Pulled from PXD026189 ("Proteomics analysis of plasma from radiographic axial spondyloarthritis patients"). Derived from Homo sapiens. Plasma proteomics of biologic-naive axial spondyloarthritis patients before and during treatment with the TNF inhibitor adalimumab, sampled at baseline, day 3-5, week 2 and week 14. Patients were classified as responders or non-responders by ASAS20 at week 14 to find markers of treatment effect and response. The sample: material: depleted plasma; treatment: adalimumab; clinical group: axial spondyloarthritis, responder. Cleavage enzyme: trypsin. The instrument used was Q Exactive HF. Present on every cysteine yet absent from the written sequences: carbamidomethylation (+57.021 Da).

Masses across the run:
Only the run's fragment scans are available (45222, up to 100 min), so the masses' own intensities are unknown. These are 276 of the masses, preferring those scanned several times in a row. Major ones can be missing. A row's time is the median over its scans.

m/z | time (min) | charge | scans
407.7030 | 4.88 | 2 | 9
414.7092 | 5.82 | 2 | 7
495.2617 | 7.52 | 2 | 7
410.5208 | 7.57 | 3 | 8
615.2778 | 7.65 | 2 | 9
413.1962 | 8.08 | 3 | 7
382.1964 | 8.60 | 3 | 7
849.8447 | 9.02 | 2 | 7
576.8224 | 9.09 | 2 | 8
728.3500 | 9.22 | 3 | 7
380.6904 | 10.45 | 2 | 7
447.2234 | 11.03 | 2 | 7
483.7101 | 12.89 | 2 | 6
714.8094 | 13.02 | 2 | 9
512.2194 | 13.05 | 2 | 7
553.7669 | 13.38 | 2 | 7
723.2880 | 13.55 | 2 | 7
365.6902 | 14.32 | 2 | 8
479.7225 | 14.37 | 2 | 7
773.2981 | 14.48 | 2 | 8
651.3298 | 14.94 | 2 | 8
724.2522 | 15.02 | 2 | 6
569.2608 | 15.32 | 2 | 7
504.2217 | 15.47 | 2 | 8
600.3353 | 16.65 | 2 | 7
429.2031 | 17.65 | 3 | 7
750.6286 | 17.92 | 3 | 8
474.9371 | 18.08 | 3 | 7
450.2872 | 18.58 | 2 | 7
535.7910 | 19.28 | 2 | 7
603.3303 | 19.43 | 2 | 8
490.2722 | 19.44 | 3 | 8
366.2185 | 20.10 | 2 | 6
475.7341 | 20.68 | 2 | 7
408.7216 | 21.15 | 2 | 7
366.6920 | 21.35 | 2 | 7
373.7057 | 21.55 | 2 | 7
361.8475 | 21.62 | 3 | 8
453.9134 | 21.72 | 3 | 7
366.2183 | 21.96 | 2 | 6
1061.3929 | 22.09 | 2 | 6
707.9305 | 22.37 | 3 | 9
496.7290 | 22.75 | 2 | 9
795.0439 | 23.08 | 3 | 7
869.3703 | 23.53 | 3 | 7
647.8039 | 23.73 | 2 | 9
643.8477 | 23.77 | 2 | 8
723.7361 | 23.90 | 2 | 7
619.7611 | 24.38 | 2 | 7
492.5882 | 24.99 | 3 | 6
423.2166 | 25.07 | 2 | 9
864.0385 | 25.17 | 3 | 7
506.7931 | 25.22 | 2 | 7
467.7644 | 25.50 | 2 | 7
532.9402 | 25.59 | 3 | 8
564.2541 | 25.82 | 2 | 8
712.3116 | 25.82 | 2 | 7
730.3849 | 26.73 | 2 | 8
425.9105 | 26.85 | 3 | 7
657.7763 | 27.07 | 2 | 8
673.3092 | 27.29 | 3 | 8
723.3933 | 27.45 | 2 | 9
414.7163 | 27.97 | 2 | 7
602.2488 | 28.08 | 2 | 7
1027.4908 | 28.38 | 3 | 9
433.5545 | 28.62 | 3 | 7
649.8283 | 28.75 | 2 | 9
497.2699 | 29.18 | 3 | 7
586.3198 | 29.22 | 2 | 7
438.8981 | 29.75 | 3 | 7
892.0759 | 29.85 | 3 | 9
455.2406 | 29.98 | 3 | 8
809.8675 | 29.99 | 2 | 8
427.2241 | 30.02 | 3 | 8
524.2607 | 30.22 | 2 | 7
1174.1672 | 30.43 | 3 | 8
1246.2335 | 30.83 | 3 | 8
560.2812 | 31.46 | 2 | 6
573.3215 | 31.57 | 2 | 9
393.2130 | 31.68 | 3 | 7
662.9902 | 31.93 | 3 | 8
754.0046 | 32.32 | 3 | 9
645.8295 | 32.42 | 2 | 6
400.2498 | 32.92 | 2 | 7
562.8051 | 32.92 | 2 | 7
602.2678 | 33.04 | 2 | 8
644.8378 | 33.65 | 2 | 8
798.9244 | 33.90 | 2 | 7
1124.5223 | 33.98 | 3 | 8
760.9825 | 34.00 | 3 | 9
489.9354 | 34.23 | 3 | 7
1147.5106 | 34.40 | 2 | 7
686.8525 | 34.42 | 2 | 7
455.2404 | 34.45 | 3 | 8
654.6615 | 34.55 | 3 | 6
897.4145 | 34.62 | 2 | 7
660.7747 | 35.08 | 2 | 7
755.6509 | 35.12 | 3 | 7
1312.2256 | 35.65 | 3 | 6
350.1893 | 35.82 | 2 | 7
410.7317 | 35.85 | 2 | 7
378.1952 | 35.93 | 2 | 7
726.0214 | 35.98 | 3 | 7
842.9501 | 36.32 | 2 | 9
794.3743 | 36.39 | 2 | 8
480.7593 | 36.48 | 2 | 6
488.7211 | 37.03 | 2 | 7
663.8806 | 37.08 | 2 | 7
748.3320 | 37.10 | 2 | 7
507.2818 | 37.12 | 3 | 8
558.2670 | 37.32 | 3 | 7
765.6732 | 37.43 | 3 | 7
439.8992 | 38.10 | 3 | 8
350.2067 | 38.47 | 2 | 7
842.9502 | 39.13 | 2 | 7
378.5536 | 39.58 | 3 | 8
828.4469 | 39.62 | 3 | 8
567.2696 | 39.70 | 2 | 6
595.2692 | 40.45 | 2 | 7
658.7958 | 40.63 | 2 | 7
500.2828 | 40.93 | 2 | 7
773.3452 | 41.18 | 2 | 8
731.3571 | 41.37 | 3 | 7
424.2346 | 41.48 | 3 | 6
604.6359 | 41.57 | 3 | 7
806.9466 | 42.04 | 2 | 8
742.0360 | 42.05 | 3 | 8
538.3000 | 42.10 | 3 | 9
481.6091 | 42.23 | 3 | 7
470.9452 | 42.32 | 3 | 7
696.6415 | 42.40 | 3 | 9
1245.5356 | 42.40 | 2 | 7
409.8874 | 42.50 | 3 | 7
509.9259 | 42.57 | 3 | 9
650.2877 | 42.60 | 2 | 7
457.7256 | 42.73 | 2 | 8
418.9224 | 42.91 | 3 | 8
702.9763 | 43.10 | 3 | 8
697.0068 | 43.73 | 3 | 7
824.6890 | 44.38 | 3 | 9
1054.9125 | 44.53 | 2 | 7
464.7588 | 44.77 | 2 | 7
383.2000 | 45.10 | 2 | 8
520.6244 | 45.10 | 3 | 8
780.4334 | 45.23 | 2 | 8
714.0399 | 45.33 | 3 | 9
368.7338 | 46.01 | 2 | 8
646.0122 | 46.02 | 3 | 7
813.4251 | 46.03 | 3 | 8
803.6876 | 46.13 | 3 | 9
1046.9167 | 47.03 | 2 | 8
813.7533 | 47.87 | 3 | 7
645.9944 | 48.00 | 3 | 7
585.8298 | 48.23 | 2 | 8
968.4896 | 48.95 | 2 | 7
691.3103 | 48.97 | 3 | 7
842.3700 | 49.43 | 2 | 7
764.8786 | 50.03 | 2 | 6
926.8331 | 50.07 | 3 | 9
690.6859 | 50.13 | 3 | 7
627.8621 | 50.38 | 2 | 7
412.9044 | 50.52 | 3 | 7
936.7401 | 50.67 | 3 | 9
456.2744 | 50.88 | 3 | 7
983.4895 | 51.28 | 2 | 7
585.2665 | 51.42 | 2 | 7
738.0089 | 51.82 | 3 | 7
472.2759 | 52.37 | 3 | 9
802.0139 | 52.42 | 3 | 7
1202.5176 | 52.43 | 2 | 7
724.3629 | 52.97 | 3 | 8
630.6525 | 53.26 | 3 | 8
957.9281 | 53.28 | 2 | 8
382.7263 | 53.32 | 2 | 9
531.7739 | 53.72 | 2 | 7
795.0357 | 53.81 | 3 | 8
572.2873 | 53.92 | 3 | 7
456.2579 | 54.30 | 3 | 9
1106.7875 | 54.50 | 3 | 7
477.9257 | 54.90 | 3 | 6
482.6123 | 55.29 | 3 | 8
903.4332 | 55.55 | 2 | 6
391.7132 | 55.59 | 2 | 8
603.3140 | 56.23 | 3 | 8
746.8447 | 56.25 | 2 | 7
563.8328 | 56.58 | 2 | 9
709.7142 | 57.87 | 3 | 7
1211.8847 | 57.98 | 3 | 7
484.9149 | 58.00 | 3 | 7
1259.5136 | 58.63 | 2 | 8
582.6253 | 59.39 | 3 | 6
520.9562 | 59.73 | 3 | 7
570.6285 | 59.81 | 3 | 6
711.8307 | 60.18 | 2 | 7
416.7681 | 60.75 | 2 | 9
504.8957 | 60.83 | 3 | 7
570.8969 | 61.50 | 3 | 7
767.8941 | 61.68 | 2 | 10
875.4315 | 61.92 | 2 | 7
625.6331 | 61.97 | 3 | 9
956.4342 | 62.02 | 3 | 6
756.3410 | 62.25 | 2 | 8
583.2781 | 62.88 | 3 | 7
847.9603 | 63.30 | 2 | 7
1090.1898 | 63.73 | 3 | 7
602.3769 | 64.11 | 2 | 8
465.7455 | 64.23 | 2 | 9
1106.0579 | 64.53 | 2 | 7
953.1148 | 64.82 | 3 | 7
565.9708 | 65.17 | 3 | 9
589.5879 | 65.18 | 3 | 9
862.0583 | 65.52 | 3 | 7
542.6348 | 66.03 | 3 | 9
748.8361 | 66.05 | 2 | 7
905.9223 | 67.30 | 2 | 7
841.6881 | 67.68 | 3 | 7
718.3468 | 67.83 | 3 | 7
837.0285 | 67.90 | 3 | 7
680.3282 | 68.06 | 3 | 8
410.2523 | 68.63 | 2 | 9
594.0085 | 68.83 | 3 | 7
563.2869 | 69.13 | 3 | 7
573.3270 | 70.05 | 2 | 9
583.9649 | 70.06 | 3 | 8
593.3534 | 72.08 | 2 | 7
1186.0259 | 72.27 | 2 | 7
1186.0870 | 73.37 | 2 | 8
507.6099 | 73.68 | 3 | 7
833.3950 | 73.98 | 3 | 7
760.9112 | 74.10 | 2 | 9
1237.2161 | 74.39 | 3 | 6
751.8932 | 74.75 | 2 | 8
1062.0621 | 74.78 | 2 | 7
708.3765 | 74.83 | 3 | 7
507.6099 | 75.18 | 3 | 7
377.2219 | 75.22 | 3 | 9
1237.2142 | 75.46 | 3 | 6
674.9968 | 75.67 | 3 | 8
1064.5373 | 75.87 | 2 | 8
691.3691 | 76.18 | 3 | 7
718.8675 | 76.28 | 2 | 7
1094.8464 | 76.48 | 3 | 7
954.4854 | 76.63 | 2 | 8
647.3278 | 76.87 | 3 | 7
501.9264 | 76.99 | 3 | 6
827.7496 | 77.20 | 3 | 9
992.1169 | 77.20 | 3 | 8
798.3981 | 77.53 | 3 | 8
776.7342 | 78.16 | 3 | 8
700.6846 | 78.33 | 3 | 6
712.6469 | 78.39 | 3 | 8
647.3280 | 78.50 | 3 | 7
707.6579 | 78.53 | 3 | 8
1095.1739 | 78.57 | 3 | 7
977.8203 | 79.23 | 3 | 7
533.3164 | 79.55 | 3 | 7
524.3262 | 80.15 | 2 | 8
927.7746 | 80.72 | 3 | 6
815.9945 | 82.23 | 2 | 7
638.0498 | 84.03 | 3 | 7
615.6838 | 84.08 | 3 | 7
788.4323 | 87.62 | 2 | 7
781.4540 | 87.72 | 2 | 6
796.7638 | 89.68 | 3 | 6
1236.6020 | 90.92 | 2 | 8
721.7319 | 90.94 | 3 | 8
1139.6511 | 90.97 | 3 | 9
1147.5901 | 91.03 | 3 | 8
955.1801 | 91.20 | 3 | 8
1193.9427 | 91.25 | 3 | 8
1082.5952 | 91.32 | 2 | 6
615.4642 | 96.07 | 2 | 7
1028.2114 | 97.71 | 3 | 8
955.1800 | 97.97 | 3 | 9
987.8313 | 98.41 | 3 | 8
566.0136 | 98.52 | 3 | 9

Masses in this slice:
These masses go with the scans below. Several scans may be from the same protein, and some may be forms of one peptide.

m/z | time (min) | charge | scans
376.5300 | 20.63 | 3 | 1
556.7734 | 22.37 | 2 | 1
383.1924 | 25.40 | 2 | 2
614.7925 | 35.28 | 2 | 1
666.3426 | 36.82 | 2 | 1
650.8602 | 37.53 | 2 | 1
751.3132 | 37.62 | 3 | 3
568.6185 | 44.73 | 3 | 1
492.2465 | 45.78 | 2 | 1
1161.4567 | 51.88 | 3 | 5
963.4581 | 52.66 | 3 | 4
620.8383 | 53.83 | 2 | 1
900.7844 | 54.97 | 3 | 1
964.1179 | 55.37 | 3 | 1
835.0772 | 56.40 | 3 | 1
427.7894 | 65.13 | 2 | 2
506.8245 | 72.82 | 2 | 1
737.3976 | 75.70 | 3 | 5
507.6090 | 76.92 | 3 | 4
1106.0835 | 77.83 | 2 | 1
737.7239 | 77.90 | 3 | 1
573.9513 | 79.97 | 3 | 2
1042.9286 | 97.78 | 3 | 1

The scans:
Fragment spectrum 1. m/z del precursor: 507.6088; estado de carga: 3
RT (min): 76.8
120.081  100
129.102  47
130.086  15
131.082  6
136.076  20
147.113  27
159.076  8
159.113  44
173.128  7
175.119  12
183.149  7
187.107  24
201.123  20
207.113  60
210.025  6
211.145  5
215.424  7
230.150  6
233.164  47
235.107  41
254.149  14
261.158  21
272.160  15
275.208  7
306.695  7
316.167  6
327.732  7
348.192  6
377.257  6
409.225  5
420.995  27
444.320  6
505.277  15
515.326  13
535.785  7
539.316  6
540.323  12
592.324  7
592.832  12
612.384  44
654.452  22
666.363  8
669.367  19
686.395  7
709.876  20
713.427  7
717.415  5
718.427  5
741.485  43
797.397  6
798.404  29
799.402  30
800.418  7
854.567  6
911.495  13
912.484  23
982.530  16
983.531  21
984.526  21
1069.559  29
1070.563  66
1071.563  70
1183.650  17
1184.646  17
First choice: SIHLSIN[Deamidated]FFSLNK (0.90)
Assignments:
immonium F	120.08
y1-H2O	129.10
y1-NH3	130.09
y2++	131.08
y1	147.11
a2	173.13
b2	201.12
y2	261.16
int. FSL	348.19
y9++	535.79
y10++	592.32
y8	983.53
y8 iso1	984.53
y9	1070.56
y9 iso1	1071.56
y10	1183.65
y10 iso1	1184.65

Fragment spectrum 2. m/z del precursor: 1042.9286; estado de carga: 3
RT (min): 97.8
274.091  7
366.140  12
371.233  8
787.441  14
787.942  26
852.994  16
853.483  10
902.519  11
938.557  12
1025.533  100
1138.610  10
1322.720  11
First choice: RVHAN[Deamidated]PLLIDVVTYLVALIPEPSAQQLR (0.45); RVHANPLLIDVVTYLVALIPEPSAQQLR with an M+1 precursor (0.10)
A deamidated peptide is hard to tell from a heavier isotope of the unmodified one.
Assignments, assuming the first:
b14-H2O++	787.94
b15++	853.48
b8	902.52
b17++	938.56
y9	1025.53
y10	1138.61
y12	1322.72

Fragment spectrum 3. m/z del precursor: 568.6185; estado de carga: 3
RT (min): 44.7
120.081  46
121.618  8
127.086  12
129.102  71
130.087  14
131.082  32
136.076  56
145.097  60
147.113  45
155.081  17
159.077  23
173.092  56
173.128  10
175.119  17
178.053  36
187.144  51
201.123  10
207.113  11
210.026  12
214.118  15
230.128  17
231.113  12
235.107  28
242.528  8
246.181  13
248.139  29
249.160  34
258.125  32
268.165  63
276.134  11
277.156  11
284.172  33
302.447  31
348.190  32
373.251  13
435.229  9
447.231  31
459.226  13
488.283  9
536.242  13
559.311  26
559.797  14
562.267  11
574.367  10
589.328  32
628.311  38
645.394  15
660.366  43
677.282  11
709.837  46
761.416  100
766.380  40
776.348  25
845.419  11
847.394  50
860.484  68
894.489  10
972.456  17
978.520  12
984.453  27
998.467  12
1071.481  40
First choice: ATLYALSHAVN[Deamidated]N[Deamidated]YHK (0.98)
Assignments:
y1-H2O	129.10
y1-NH3	130.09
immonium Y	136.08
a2	145.10
y1	147.11
b2-H2O	155.08
b2	173.09
b3-H2O	268.17
y2	284.17
int. LYA	348.19
y3	447.23
y9++	536.24
y4	562.27
y11++	628.31
y5	677.28
y12++	709.84
y13++	766.38
y6	776.35
y7	847.39
y8	984.45
y9	1071.48

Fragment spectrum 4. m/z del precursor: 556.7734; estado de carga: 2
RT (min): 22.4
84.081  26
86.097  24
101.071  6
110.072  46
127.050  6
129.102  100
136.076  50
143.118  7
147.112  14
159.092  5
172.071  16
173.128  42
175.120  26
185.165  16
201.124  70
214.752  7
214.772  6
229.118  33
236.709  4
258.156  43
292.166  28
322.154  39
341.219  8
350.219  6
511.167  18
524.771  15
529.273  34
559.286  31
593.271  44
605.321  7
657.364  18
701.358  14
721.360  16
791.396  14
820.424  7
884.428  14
First choice: DIYKGVDM[Oxidation]R (0.99)
Assignments:
immonium K-NH3	84.08
immonium L/I	86.10
immonium Y	136.08
y1	175.12
a2	201.12
b2	229.12
y2-CH4SO	258.16
int. YK	292.17
y2	322.15
precursor-CH4SO++	524.77
y5-CH4SO	529.27
b5-H2O	559.29
y5	593.27
y6-CH4SO	657.36
y6	721.36
b7	791.40
y7	884.43

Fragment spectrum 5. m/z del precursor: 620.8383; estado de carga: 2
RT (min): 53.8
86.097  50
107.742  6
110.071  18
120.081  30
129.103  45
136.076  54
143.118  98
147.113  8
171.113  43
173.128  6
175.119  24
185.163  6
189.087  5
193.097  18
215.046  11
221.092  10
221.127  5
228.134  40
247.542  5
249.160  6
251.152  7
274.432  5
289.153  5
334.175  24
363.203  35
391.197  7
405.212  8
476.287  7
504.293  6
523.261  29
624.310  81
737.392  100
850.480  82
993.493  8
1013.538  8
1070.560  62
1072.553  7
First choice: AVGYLITGYQR (0.99)
Assignments:
immonium L/I	86.10
immonium Y	136.08
a2	143.12
b2	171.11
y1	175.12
int. GY-CO	193.10
int. GY	221.09
b3	228.13
int. GYL	334.18
a4	363.20
b4	391.20
y4	523.26
y5	624.31
y6	737.39
y7	850.48
y8	1013.54
y9	1070.56

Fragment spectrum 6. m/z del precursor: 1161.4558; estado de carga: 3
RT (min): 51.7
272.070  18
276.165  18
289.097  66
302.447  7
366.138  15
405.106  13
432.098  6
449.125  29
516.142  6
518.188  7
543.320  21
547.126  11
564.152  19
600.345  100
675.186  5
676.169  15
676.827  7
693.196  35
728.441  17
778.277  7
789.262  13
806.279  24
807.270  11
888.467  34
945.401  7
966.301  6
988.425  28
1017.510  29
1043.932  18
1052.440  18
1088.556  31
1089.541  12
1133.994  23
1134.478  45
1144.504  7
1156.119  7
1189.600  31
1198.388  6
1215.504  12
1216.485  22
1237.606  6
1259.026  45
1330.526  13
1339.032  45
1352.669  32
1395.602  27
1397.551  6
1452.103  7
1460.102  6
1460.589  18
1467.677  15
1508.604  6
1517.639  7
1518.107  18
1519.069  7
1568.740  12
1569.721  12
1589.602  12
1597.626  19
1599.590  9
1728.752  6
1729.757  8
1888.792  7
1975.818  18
First choice: CQCDELCSYYQSCCTDYTAECKPQVTR (0.99)
Assignments:
b2-NH3	272.07
y2	276.17
b2	289.10
int. CDE	405.11
b3-NH3	432.10
b3	449.13
int. CDEL	518.19
b4-NH3	547.13
b4	564.15
y5	600.35
b5-H2O	675.19
b5-NH3	676.17
y11++	676.83
b5	693.20
y6	728.44
b6-NH3	789.26
b6	806.28
y7	888.47
b7	966.30
y16++	988.43
y8	1017.51
y17-NH3++	1043.93
y17++	1052.44
y9	1088.56
y18++	1133.99
y10	1189.60
b9-H2O	1198.39
y19++	1215.50
y20++	1259.03
y21-NH3++	1330.53
y21++	1339.03
y11	1352.67
y22++	1395.60
y23++	1460.10
y12	1467.68
y24-H2O++	1508.60
y24++	1517.64
y13	1568.74
y25++	1597.63
y14	1728.75
y14 iso1	1729.76
y15	1888.79
y16	1975.82

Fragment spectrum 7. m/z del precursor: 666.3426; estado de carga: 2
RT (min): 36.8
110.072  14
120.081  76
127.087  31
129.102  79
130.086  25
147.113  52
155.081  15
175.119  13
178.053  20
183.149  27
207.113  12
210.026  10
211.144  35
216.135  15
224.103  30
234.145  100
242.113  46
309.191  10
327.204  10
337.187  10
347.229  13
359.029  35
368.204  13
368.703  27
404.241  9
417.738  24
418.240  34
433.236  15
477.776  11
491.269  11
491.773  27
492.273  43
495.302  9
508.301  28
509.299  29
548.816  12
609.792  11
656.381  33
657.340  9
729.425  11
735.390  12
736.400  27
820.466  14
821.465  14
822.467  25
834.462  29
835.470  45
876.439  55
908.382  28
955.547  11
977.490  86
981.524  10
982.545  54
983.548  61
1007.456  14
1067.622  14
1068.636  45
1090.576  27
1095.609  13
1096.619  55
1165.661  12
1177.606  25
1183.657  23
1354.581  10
First choice: GPSLTSDLQAQSK (0.99)
Assignments:
a2	127.09
y1-H2O	129.10
y1-NH3	130.09
y1	147.11
b2	155.08
y2-H2O	216.14
b3-H2O	224.10
y2	234.15
b3	242.11
b4-H2O	337.19
y4	433.24
precursor-H2O++	657.34
y8	876.44
y9	977.49
y10	1090.58
y11	1177.61

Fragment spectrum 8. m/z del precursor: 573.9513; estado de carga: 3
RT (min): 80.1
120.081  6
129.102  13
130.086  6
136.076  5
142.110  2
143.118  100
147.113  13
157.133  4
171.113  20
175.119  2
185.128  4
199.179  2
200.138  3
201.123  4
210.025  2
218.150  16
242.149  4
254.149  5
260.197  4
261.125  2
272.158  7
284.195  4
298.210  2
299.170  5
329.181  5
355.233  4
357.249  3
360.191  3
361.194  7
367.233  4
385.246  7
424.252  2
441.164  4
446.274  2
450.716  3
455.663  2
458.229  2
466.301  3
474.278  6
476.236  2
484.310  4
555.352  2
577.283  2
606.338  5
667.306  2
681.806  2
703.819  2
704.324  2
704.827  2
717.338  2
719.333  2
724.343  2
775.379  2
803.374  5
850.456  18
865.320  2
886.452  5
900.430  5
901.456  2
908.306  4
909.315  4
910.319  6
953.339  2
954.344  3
First choice: unidentified

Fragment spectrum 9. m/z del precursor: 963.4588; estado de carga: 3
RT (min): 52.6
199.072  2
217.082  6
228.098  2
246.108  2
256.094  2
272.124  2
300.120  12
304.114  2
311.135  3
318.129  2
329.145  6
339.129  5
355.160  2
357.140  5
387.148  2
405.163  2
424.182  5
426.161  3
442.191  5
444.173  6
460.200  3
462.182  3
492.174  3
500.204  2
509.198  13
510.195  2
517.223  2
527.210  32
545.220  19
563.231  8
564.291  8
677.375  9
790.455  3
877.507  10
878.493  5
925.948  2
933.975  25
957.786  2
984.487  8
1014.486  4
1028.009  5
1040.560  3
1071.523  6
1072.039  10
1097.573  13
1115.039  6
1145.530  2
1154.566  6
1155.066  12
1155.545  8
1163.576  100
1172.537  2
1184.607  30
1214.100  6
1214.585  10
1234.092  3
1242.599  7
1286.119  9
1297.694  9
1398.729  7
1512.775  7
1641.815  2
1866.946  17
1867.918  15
First choice: TSESGTPSSSTPQENTISGYSLLTCKR (0.99)
Assignments:
int. SE-H2O	199.07
int. SE	217.08
int. SGT-H2O	228.10
int. SGT	246.11
int. PSS	272.12
b3-H2O	300.12
int. SES	304.11
b3	318.13
int. PQE	355.16
b4-H2O	387.15
b4	405.16
b5-H2O	444.17
int. PSSST	460.20
b5	462.18
b6-H2O	545.22
b6	563.23
y4	564.29
y5	677.38
y6	790.46
y7	877.51
y16++	933.98
precursor-NH3+++	957.79
y17++	984.49
y18++	1028.01
y8	1040.56
y19++	1071.52
y9	1097.57
y20++	1115.04
y21-H2O++	1154.57
y21-NH3++	1155.07
y21++	1163.58
y10	1184.61
y22++	1214.10
y23-NH3++	1234.09
y23++	1242.60
y24++	1286.12
y11	1297.69
y12	1398.73
y13	1512.78
y14	1641.82
y16	1866.95

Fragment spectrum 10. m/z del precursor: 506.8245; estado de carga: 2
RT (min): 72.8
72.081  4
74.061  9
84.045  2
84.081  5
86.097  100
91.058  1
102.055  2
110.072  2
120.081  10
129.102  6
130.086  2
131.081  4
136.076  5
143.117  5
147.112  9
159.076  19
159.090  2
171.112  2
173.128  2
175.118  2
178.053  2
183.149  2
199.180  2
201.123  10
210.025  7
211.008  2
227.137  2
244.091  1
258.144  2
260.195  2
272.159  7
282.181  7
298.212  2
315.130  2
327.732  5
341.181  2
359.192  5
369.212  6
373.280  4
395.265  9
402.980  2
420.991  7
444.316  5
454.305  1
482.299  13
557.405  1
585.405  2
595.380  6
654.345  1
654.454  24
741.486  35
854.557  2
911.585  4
First choice: TGISPLALIK (0.99)
Assignments:
a1	74.06
immonium K-NH3	84.08
immonium L/I	86.10
y1-H2O	129.10
y1-NH3	130.09
a2	131.08
int. GI-CO	143.12
y1	147.11
b2	159.08
int. GI	171.11
int. IS-CO	173.13
int. IS	201.12
int. GIS	258.14
y2	260.20
b3	272.16
int. PLA	282.18
int. LAL	298.21
y6++	327.73
b4-H2O	341.18
b4	359.19
int. SPLA	369.21
y3	373.28
int. PLAL	395.27
y4	444.32
y5	557.41
y6	654.45
y7	741.49
y9	911.59

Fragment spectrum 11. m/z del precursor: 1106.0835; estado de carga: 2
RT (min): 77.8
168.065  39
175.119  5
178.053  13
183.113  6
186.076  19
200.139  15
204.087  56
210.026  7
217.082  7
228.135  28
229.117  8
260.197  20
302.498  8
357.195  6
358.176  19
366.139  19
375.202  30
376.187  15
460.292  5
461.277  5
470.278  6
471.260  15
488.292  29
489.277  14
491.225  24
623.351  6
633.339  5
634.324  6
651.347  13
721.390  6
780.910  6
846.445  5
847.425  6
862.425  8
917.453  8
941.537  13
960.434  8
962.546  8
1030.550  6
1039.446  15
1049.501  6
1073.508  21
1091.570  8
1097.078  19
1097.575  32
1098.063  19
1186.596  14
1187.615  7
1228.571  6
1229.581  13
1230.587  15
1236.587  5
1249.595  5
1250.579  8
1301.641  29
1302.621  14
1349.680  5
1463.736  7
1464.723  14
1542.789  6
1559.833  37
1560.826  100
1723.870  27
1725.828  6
First choice: QVFLYPEKDEPTYILN[Deamidated]IK (0.70)
Assignments:
a2	200.14
b2	228.14
int. LN[Deamidated]	229.12
y2	260.20
b3-H2O	357.20
b3-NH3	358.18
b3	375.20
a4	460.29
b4-H2O	470.28
b4-NH3	471.26
b4	488.29
a5	623.35
b5-H2O	633.34
b5-NH3	634.32
b5	651.35
y13++	780.91
b14++	862.43
y8	962.55
precursor-H2O++	1097.08
precursor-NH3++	1097.58
b10	1249.60
y12	1463.74
y13-H2O	1542.79
y13	1560.83
b14	1723.87

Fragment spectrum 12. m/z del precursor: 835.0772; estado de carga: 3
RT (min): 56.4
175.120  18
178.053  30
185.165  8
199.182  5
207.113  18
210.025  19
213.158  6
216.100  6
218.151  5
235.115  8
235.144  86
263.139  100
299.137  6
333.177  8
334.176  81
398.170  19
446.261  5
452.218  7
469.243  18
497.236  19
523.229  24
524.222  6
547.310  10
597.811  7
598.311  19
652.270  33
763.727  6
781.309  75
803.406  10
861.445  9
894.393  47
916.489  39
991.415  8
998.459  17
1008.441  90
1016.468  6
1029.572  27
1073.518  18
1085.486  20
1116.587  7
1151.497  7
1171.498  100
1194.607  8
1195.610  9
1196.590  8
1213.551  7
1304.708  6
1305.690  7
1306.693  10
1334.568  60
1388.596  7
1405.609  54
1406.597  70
First choice: M[Oxidation]TRPLSTLISSSQSCQYTLDAK (0.80); MTRP[Oxidation]LSTLISSSQSCQYTLDAK (0.05)
Too few site-determining ions to place the modification firmly.
Assignments, assuming the first:
y2	218.15
y3	333.18
y4	446.26
y5	547.31
b7	803.41
b8	916.49
y8	998.46
b9	1029.57
y9	1085.49
y10	1213.55

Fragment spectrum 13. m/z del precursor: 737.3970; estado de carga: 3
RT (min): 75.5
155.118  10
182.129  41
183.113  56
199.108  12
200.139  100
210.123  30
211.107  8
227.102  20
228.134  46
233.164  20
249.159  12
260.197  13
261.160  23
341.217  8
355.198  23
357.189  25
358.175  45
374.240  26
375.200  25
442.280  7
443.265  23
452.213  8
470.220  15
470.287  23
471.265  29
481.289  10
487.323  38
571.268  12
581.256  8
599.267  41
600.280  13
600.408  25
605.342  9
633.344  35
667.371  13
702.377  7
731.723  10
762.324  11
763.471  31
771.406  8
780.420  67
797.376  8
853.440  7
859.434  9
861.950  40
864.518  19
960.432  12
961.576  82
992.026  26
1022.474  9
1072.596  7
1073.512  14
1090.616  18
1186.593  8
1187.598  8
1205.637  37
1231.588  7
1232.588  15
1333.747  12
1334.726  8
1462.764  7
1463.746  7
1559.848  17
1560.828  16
First choice: QVFLYPEKDEPTYILNIK (0.99)
Assignments:
int. PT	199.11
a2	200.14
b2-H2O	210.12
b2-NH3	211.11
int. PE	227.10
b2	228.13
int. FL-CO	233.16
y2	260.20
int. FL	261.16
int. ILN	341.22
int. PEK	355.20
b3-H2O	357.19
b3-NH3	358.18
y3	374.24
b3	375.20
b4-NH3	471.27
y8++	481.29
y4	487.32
int. PEKDE	599.27
y5	600.41
b5-H2O	633.34
y11++	667.37
int. PTYILN	702.38
precursor-NH3+++	731.72
y6	763.47
y13-H2O++	771.41
y13++	780.42
b13-NH3++	797.38
b7-H2O	859.43
y14++	861.95
y7	864.52
y8	961.58
y16++	992.03
y9-H2O	1072.60
y9	1090.62
y10	1205.64
b10-H2O	1231.59
b10-NH3	1232.59

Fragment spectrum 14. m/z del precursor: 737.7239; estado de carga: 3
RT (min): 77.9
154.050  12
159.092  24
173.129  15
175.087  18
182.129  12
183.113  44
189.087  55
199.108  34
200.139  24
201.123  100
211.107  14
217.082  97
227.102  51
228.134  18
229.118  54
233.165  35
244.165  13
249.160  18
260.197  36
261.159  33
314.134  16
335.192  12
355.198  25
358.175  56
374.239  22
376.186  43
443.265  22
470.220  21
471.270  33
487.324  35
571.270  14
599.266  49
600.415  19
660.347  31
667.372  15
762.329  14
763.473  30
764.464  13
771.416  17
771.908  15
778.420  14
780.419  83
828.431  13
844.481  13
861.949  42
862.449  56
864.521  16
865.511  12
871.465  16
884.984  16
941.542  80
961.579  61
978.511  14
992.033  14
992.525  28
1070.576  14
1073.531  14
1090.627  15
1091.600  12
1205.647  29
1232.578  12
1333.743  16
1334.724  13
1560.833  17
Compared with scan 13, the neutral mass is about 0.98 Da heavier. Recurring here: that scan's y7, y8, y9, y10, y11++, y13++, y14++ and y16++. Shifted by that mass: that scan's b2 to 229.12, b3 to 376.19.
First choice: Q[Deamidated]VFLYPEKDEPTYILNIK (0.99)
Assignments:
int. PT	199.11
int. LN-CO	200.14
a2	201.12
b2-H2O	211.11
int. PE	227.10
int. LN	228.13
b2	229.12
int. FL-CO	233.17
y4++	244.17
y2	260.20
int. FL	261.16
int. PEK	355.20
b3-H2O	358.18
y3	374.24
b3	376.19
b4-H2O	471.27
y4	487.32
int. PEKDE	599.27
y5	600.42
y11++	667.37
y6	763.47
y13-H2O++	771.42
y13-NH3++	771.91
y13++	780.42
y14++	861.95
y14++ iso1	862.45
y7	864.52
y8	961.58
y16++	992.03
y9	1090.63
y10	1205.65
b10-H2O	1232.58
y11	1333.74

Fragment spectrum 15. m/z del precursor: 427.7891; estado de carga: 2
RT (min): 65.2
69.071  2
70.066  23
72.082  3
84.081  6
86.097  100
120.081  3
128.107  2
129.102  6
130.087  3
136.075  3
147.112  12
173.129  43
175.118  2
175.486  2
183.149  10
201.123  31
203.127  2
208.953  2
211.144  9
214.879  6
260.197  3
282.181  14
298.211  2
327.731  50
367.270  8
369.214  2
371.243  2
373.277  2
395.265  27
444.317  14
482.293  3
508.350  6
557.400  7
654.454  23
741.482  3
Relative to scan 10, the neutral mass is about 158.07 Da lighter. Shared peaks include scan 10's y1, y2, y3, y4, y5, y6, y6++ and y7. Shifted by that mass: that scan's b4 to 201.12 (b2 here).
First choice: ISPLALIK (0.99)
Assignments:
immonium P	70.07
immonium K-NH3	84.08
immonium L/I	86.10
y1-H2O	129.10
y1-NH3	130.09
y1	147.11
a2	173.13
int. PL-CO	183.15
b2	201.12
int. PL	211.14
y2	260.20
int. PLA	282.18
int. LAL	298.21
y6++	327.73
int. SPLA	369.21
y7++	371.24
y3	373.28
int. PLAL	395.27
y4	444.32
b5	482.29
int. PLALI	508.35
y5	557.40
y6	654.45
y7	741.48

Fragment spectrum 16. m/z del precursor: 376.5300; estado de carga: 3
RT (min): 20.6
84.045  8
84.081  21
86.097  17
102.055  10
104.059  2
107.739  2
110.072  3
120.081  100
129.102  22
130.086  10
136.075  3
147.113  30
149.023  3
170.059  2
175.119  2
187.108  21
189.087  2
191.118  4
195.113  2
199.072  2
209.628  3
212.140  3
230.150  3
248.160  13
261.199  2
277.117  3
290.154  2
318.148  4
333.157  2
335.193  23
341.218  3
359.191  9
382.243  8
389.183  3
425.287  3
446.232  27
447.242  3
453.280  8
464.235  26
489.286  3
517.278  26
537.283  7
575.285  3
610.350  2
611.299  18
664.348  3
First choice: KM[Oxidation]GLAFESTK (0.99)
Assignments:
immonium E-H2O	84.05
immonium K-NH3	84.08
immonium L/I	86.10
immonium E	102.06
immonium F	120.08
y1-H2O	129.10
y1-NH3	130.09
y1	147.11
int. ST	189.09
b2-CH4SO	212.14
y2-H2O	230.15
y2	248.16
int. FE	277.12
int. M[Oxidation]GL	318.15
b3	333.16
y3	335.19
b4-CH4SO	382.24
int. M[Oxidation]GLA	389.18
b5-CH4SO	453.28
y4	464.24
a5	489.29
b5	517.28
y5	611.30
b6	664.35

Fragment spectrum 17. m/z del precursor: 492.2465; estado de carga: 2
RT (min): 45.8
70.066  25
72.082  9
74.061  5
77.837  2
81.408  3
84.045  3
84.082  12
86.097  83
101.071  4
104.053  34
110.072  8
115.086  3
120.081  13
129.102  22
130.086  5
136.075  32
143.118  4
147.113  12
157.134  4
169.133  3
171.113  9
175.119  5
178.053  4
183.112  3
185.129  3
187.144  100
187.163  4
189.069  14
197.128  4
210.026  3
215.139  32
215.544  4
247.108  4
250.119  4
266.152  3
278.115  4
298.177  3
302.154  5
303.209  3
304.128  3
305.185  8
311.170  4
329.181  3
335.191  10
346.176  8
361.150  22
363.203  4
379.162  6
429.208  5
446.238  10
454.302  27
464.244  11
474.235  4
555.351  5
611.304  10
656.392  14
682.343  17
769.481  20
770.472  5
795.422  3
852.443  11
Compared with scan 16, this peptide measures about 144.09 Da lighter. Recurring here: that scan's y1, y3, y4 and y5. Shifted by that mass: that scan's b3 to 189.07 (b2 here).
First choice: MGLAFESTK (0.99)
Assignments:
immonium T	74.06
immonium E-H2O	84.05
immonium K-NH3	84.08
immonium L/I	86.10
immonium M	104.05
immonium F	120.08
y1-H2O	129.10
y1-NH3	130.09
y1	147.11
b2	189.07
b3	302.15
y3	335.19
y4	464.24
y5	611.30
y6	682.34
y7	795.42
y8	852.44

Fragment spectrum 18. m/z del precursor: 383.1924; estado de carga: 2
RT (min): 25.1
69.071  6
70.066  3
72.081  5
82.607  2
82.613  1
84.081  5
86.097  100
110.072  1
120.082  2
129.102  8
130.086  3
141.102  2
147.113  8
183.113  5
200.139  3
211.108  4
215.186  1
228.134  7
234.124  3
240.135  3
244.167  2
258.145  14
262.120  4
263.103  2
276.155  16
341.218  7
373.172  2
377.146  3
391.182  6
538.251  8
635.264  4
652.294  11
First choice: INFDVTG (0.95)
Assignments:
immonium V	72.08
immonium L/I	86.10
immonium F	120.08
a2	200.14
b2-NH3	211.11
b2	228.13
int. NF-CO	234.12
y3-H2O	258.15
int. NF	262.12
int. FD	263.10
y3	276.16
y4-H2O	373.17
int. NFD	377.15
y4	391.18
y5	538.25
y6-NH3	635.26
y6	652.29

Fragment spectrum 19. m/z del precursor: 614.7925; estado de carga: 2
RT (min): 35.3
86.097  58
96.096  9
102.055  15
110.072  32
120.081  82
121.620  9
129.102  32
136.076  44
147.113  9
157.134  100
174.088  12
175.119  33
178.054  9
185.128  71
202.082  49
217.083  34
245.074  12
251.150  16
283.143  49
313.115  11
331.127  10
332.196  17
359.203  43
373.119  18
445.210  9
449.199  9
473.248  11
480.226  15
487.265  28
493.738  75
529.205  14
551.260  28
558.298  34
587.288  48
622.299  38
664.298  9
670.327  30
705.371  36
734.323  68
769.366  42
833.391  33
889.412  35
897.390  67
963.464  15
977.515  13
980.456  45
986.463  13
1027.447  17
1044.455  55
First choice: AIFYM[Oxidation]NNPSR (0.99)
Assignments:
immonium L/I	86.10
immonium F	120.08
immonium Y	136.08
a2	157.13
y1	175.12
b2	185.13
b3	332.20
y3	359.20
y7++	449.20
y4	473.25
y5	587.29
y6-CH4SO	670.33
y6	734.32
y7-CH4SO	833.39
y7	897.39
y8-CH4SO	980.46
y8	1044.46

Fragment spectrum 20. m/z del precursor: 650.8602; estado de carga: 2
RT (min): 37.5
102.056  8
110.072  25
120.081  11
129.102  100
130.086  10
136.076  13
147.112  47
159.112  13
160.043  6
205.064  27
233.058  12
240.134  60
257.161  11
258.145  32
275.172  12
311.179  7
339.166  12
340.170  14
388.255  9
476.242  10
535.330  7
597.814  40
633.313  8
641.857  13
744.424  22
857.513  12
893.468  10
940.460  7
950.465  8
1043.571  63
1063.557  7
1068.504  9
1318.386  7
First choice: EKGEIQ[Deamidated]NILQK (0.70); EKGEIQN[Deamidated]ILQK (0.30)
Too few site-determining ions to place the modification firmly.
Assignments, assuming the first:
a1	102.06
y1-H2O	129.10
y1-NH3	130.09
y1	147.11
b2-H2O	240.13
y2-H2O	257.16
b2	258.15
y2	275.17
y3	388.26
precursor-H2O++	641.86
y6	744.42
y7	857.51
y9	1043.57

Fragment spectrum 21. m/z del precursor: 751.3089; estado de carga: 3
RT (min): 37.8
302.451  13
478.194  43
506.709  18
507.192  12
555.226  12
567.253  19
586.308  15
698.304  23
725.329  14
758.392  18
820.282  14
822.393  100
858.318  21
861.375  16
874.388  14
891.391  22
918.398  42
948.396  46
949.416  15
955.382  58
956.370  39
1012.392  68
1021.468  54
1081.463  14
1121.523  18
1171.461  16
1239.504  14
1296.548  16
First choice: KEDSCQLGYSAGPCM[Oxidation]GMTSR with an M+1 precursor (0.35)
Assignments:
y8++	478.19
y9++	506.71
y6	698.30
y7	858.32
b7	861.38
b8	918.40
y8	955.38
y9	1012.39
b9	1081.46
b12	1296.55

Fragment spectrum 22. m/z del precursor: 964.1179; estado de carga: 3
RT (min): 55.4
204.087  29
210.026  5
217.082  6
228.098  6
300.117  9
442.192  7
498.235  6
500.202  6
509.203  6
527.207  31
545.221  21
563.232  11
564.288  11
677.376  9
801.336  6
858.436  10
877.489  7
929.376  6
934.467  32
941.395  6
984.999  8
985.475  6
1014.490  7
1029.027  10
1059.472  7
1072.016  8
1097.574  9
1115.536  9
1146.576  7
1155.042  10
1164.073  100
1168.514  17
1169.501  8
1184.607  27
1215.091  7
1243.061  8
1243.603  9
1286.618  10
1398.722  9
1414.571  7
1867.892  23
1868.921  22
First choice: TSESGTPSSSTPQEN[Deamidated]TISGYSLLTCKR with an M+1 precursor (0.70); TSESGTPSSSTPQ[Deamidated]ENTISGYSLLTCKR with an M+1 precursor (0.15)
Assignments, assuming the first:
int. SE	217.08
b3-H2O	300.12
b6-H2O	545.22
b6	563.23
y4	564.29
y5	677.38
y7	877.49
y16++	934.47
y17++	985.00
y19++	1072.02
y9	1097.57
y20++	1115.54
y21-H2O++	1155.04
y21++	1164.07
y10	1184.61
y24++	1286.62
y12	1398.72
y16	1867.89

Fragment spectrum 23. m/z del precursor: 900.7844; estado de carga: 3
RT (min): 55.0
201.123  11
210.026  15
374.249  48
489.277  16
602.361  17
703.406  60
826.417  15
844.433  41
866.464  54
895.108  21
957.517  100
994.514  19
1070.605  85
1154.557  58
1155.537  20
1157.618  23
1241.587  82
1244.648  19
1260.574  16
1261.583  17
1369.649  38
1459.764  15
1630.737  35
First choice: GMTRPLSTLISSSQSCQYTLDAKR (0.99)
Assignments:
int. LS	201.12
y3	374.25
y4	489.28
y5	602.36
y6	703.41
b8-H2O	826.42
b8	844.43
y7	866.46
precursor-NH3+++	895.11
b9	957.52
y8	994.51
b10	1070.61
y9	1154.56
b21-NH3++	1155.54
b11	1157.62
y10	1241.59
b12	1244.65
y11	1369.65
b14	1459.76
y14	1630.74

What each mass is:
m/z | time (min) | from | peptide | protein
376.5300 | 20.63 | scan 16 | KM[Oxidation]GLAFESTK | APOB
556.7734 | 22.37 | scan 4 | DIYKGVDM[Oxidation]R | KLKB1
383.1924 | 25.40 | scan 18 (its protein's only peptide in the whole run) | INFDVTG | MYH10 (or a close relative) (rests on one peptide)
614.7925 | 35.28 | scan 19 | AIFYM[Oxidation]NNPSR | FETUB
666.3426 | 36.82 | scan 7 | GPSLTSDLQAQSK | VTN
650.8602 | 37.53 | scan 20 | EKGEIQ[Deamidated]NILQK (site uncertain) | KLKB1
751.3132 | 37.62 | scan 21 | KEDSCQLGYSAGPCM[Oxidation]GMTSR with an M+1 precursor (only a guess) | AMBP, if the peptide is right
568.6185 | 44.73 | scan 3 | ATLYALSHAVN[Deamidated]N[Deamidated]YHK | APOB
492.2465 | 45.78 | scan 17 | MGLAFESTK | APOB
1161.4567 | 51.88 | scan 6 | CQCDELCSYYQSCCTDYTAECKPQVTR | VTN
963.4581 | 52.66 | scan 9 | TSESGTPSSSTPQENTISGYSLLTCKR | KLKB1
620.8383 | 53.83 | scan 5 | AVGYLITGYQR | PZP
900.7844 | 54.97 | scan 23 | GMTRPLSTLISSSQSCQYTLDAKR | APOB
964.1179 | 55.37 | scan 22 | TSESGTPSSSTPQEN[Deamidated]TISGYSLLTCKR with an M+1 precursor (uncertain) | KLKB1
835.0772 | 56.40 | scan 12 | M[Oxidation]TRPLSTLISSSQSCQYTLDAK (site uncertain) | APOB
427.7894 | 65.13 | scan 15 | ISPLALIK | APOB
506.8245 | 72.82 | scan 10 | TGISPLALIK | APOB
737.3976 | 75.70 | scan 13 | QVFLYPEKDEPTYILNIK | APOB
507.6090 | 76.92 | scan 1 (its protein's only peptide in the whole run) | SIHLSIN[Deamidated]FFSLNK | MMRN1 (rests on one peptide)
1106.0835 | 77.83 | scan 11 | QVFLYPEKDEPTYILN[Deamidated]IK (uncertain) | APOB, if the peptide is right
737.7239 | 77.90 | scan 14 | Q[Deamidated]VFLYPEKDEPTYILNIK | APOB
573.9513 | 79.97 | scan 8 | unknown | -
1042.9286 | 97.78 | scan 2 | RVHAN[Deamidated]PLLIDVVTYLVALIPEPSAQQLR (only a guess) | APOB, if the peptide is right

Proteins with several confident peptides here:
- Scans 3, 10, 12, 13, 14, 15, 16, 17 and 23: 8 peptides of Apolipoprotein B-100 (APOB, P04114). These scans cover residues 140-157, 220-253, 305-314 and 440-454 of its 4563 residues. Scans 2 and 11 may belong here too.
- Scans 4, 9, 20 and 22: 3 peptides of Plasma kallikrein (KLKB1, P03952). These scans cover residues 114-122, 260-286 and 527-537 of its 638 residues.
- Scans 6 and 7: 2 peptides of Vitronectin (VTN, P04004). These scans cover residues 38-64 and 95-107 of its 478 residues.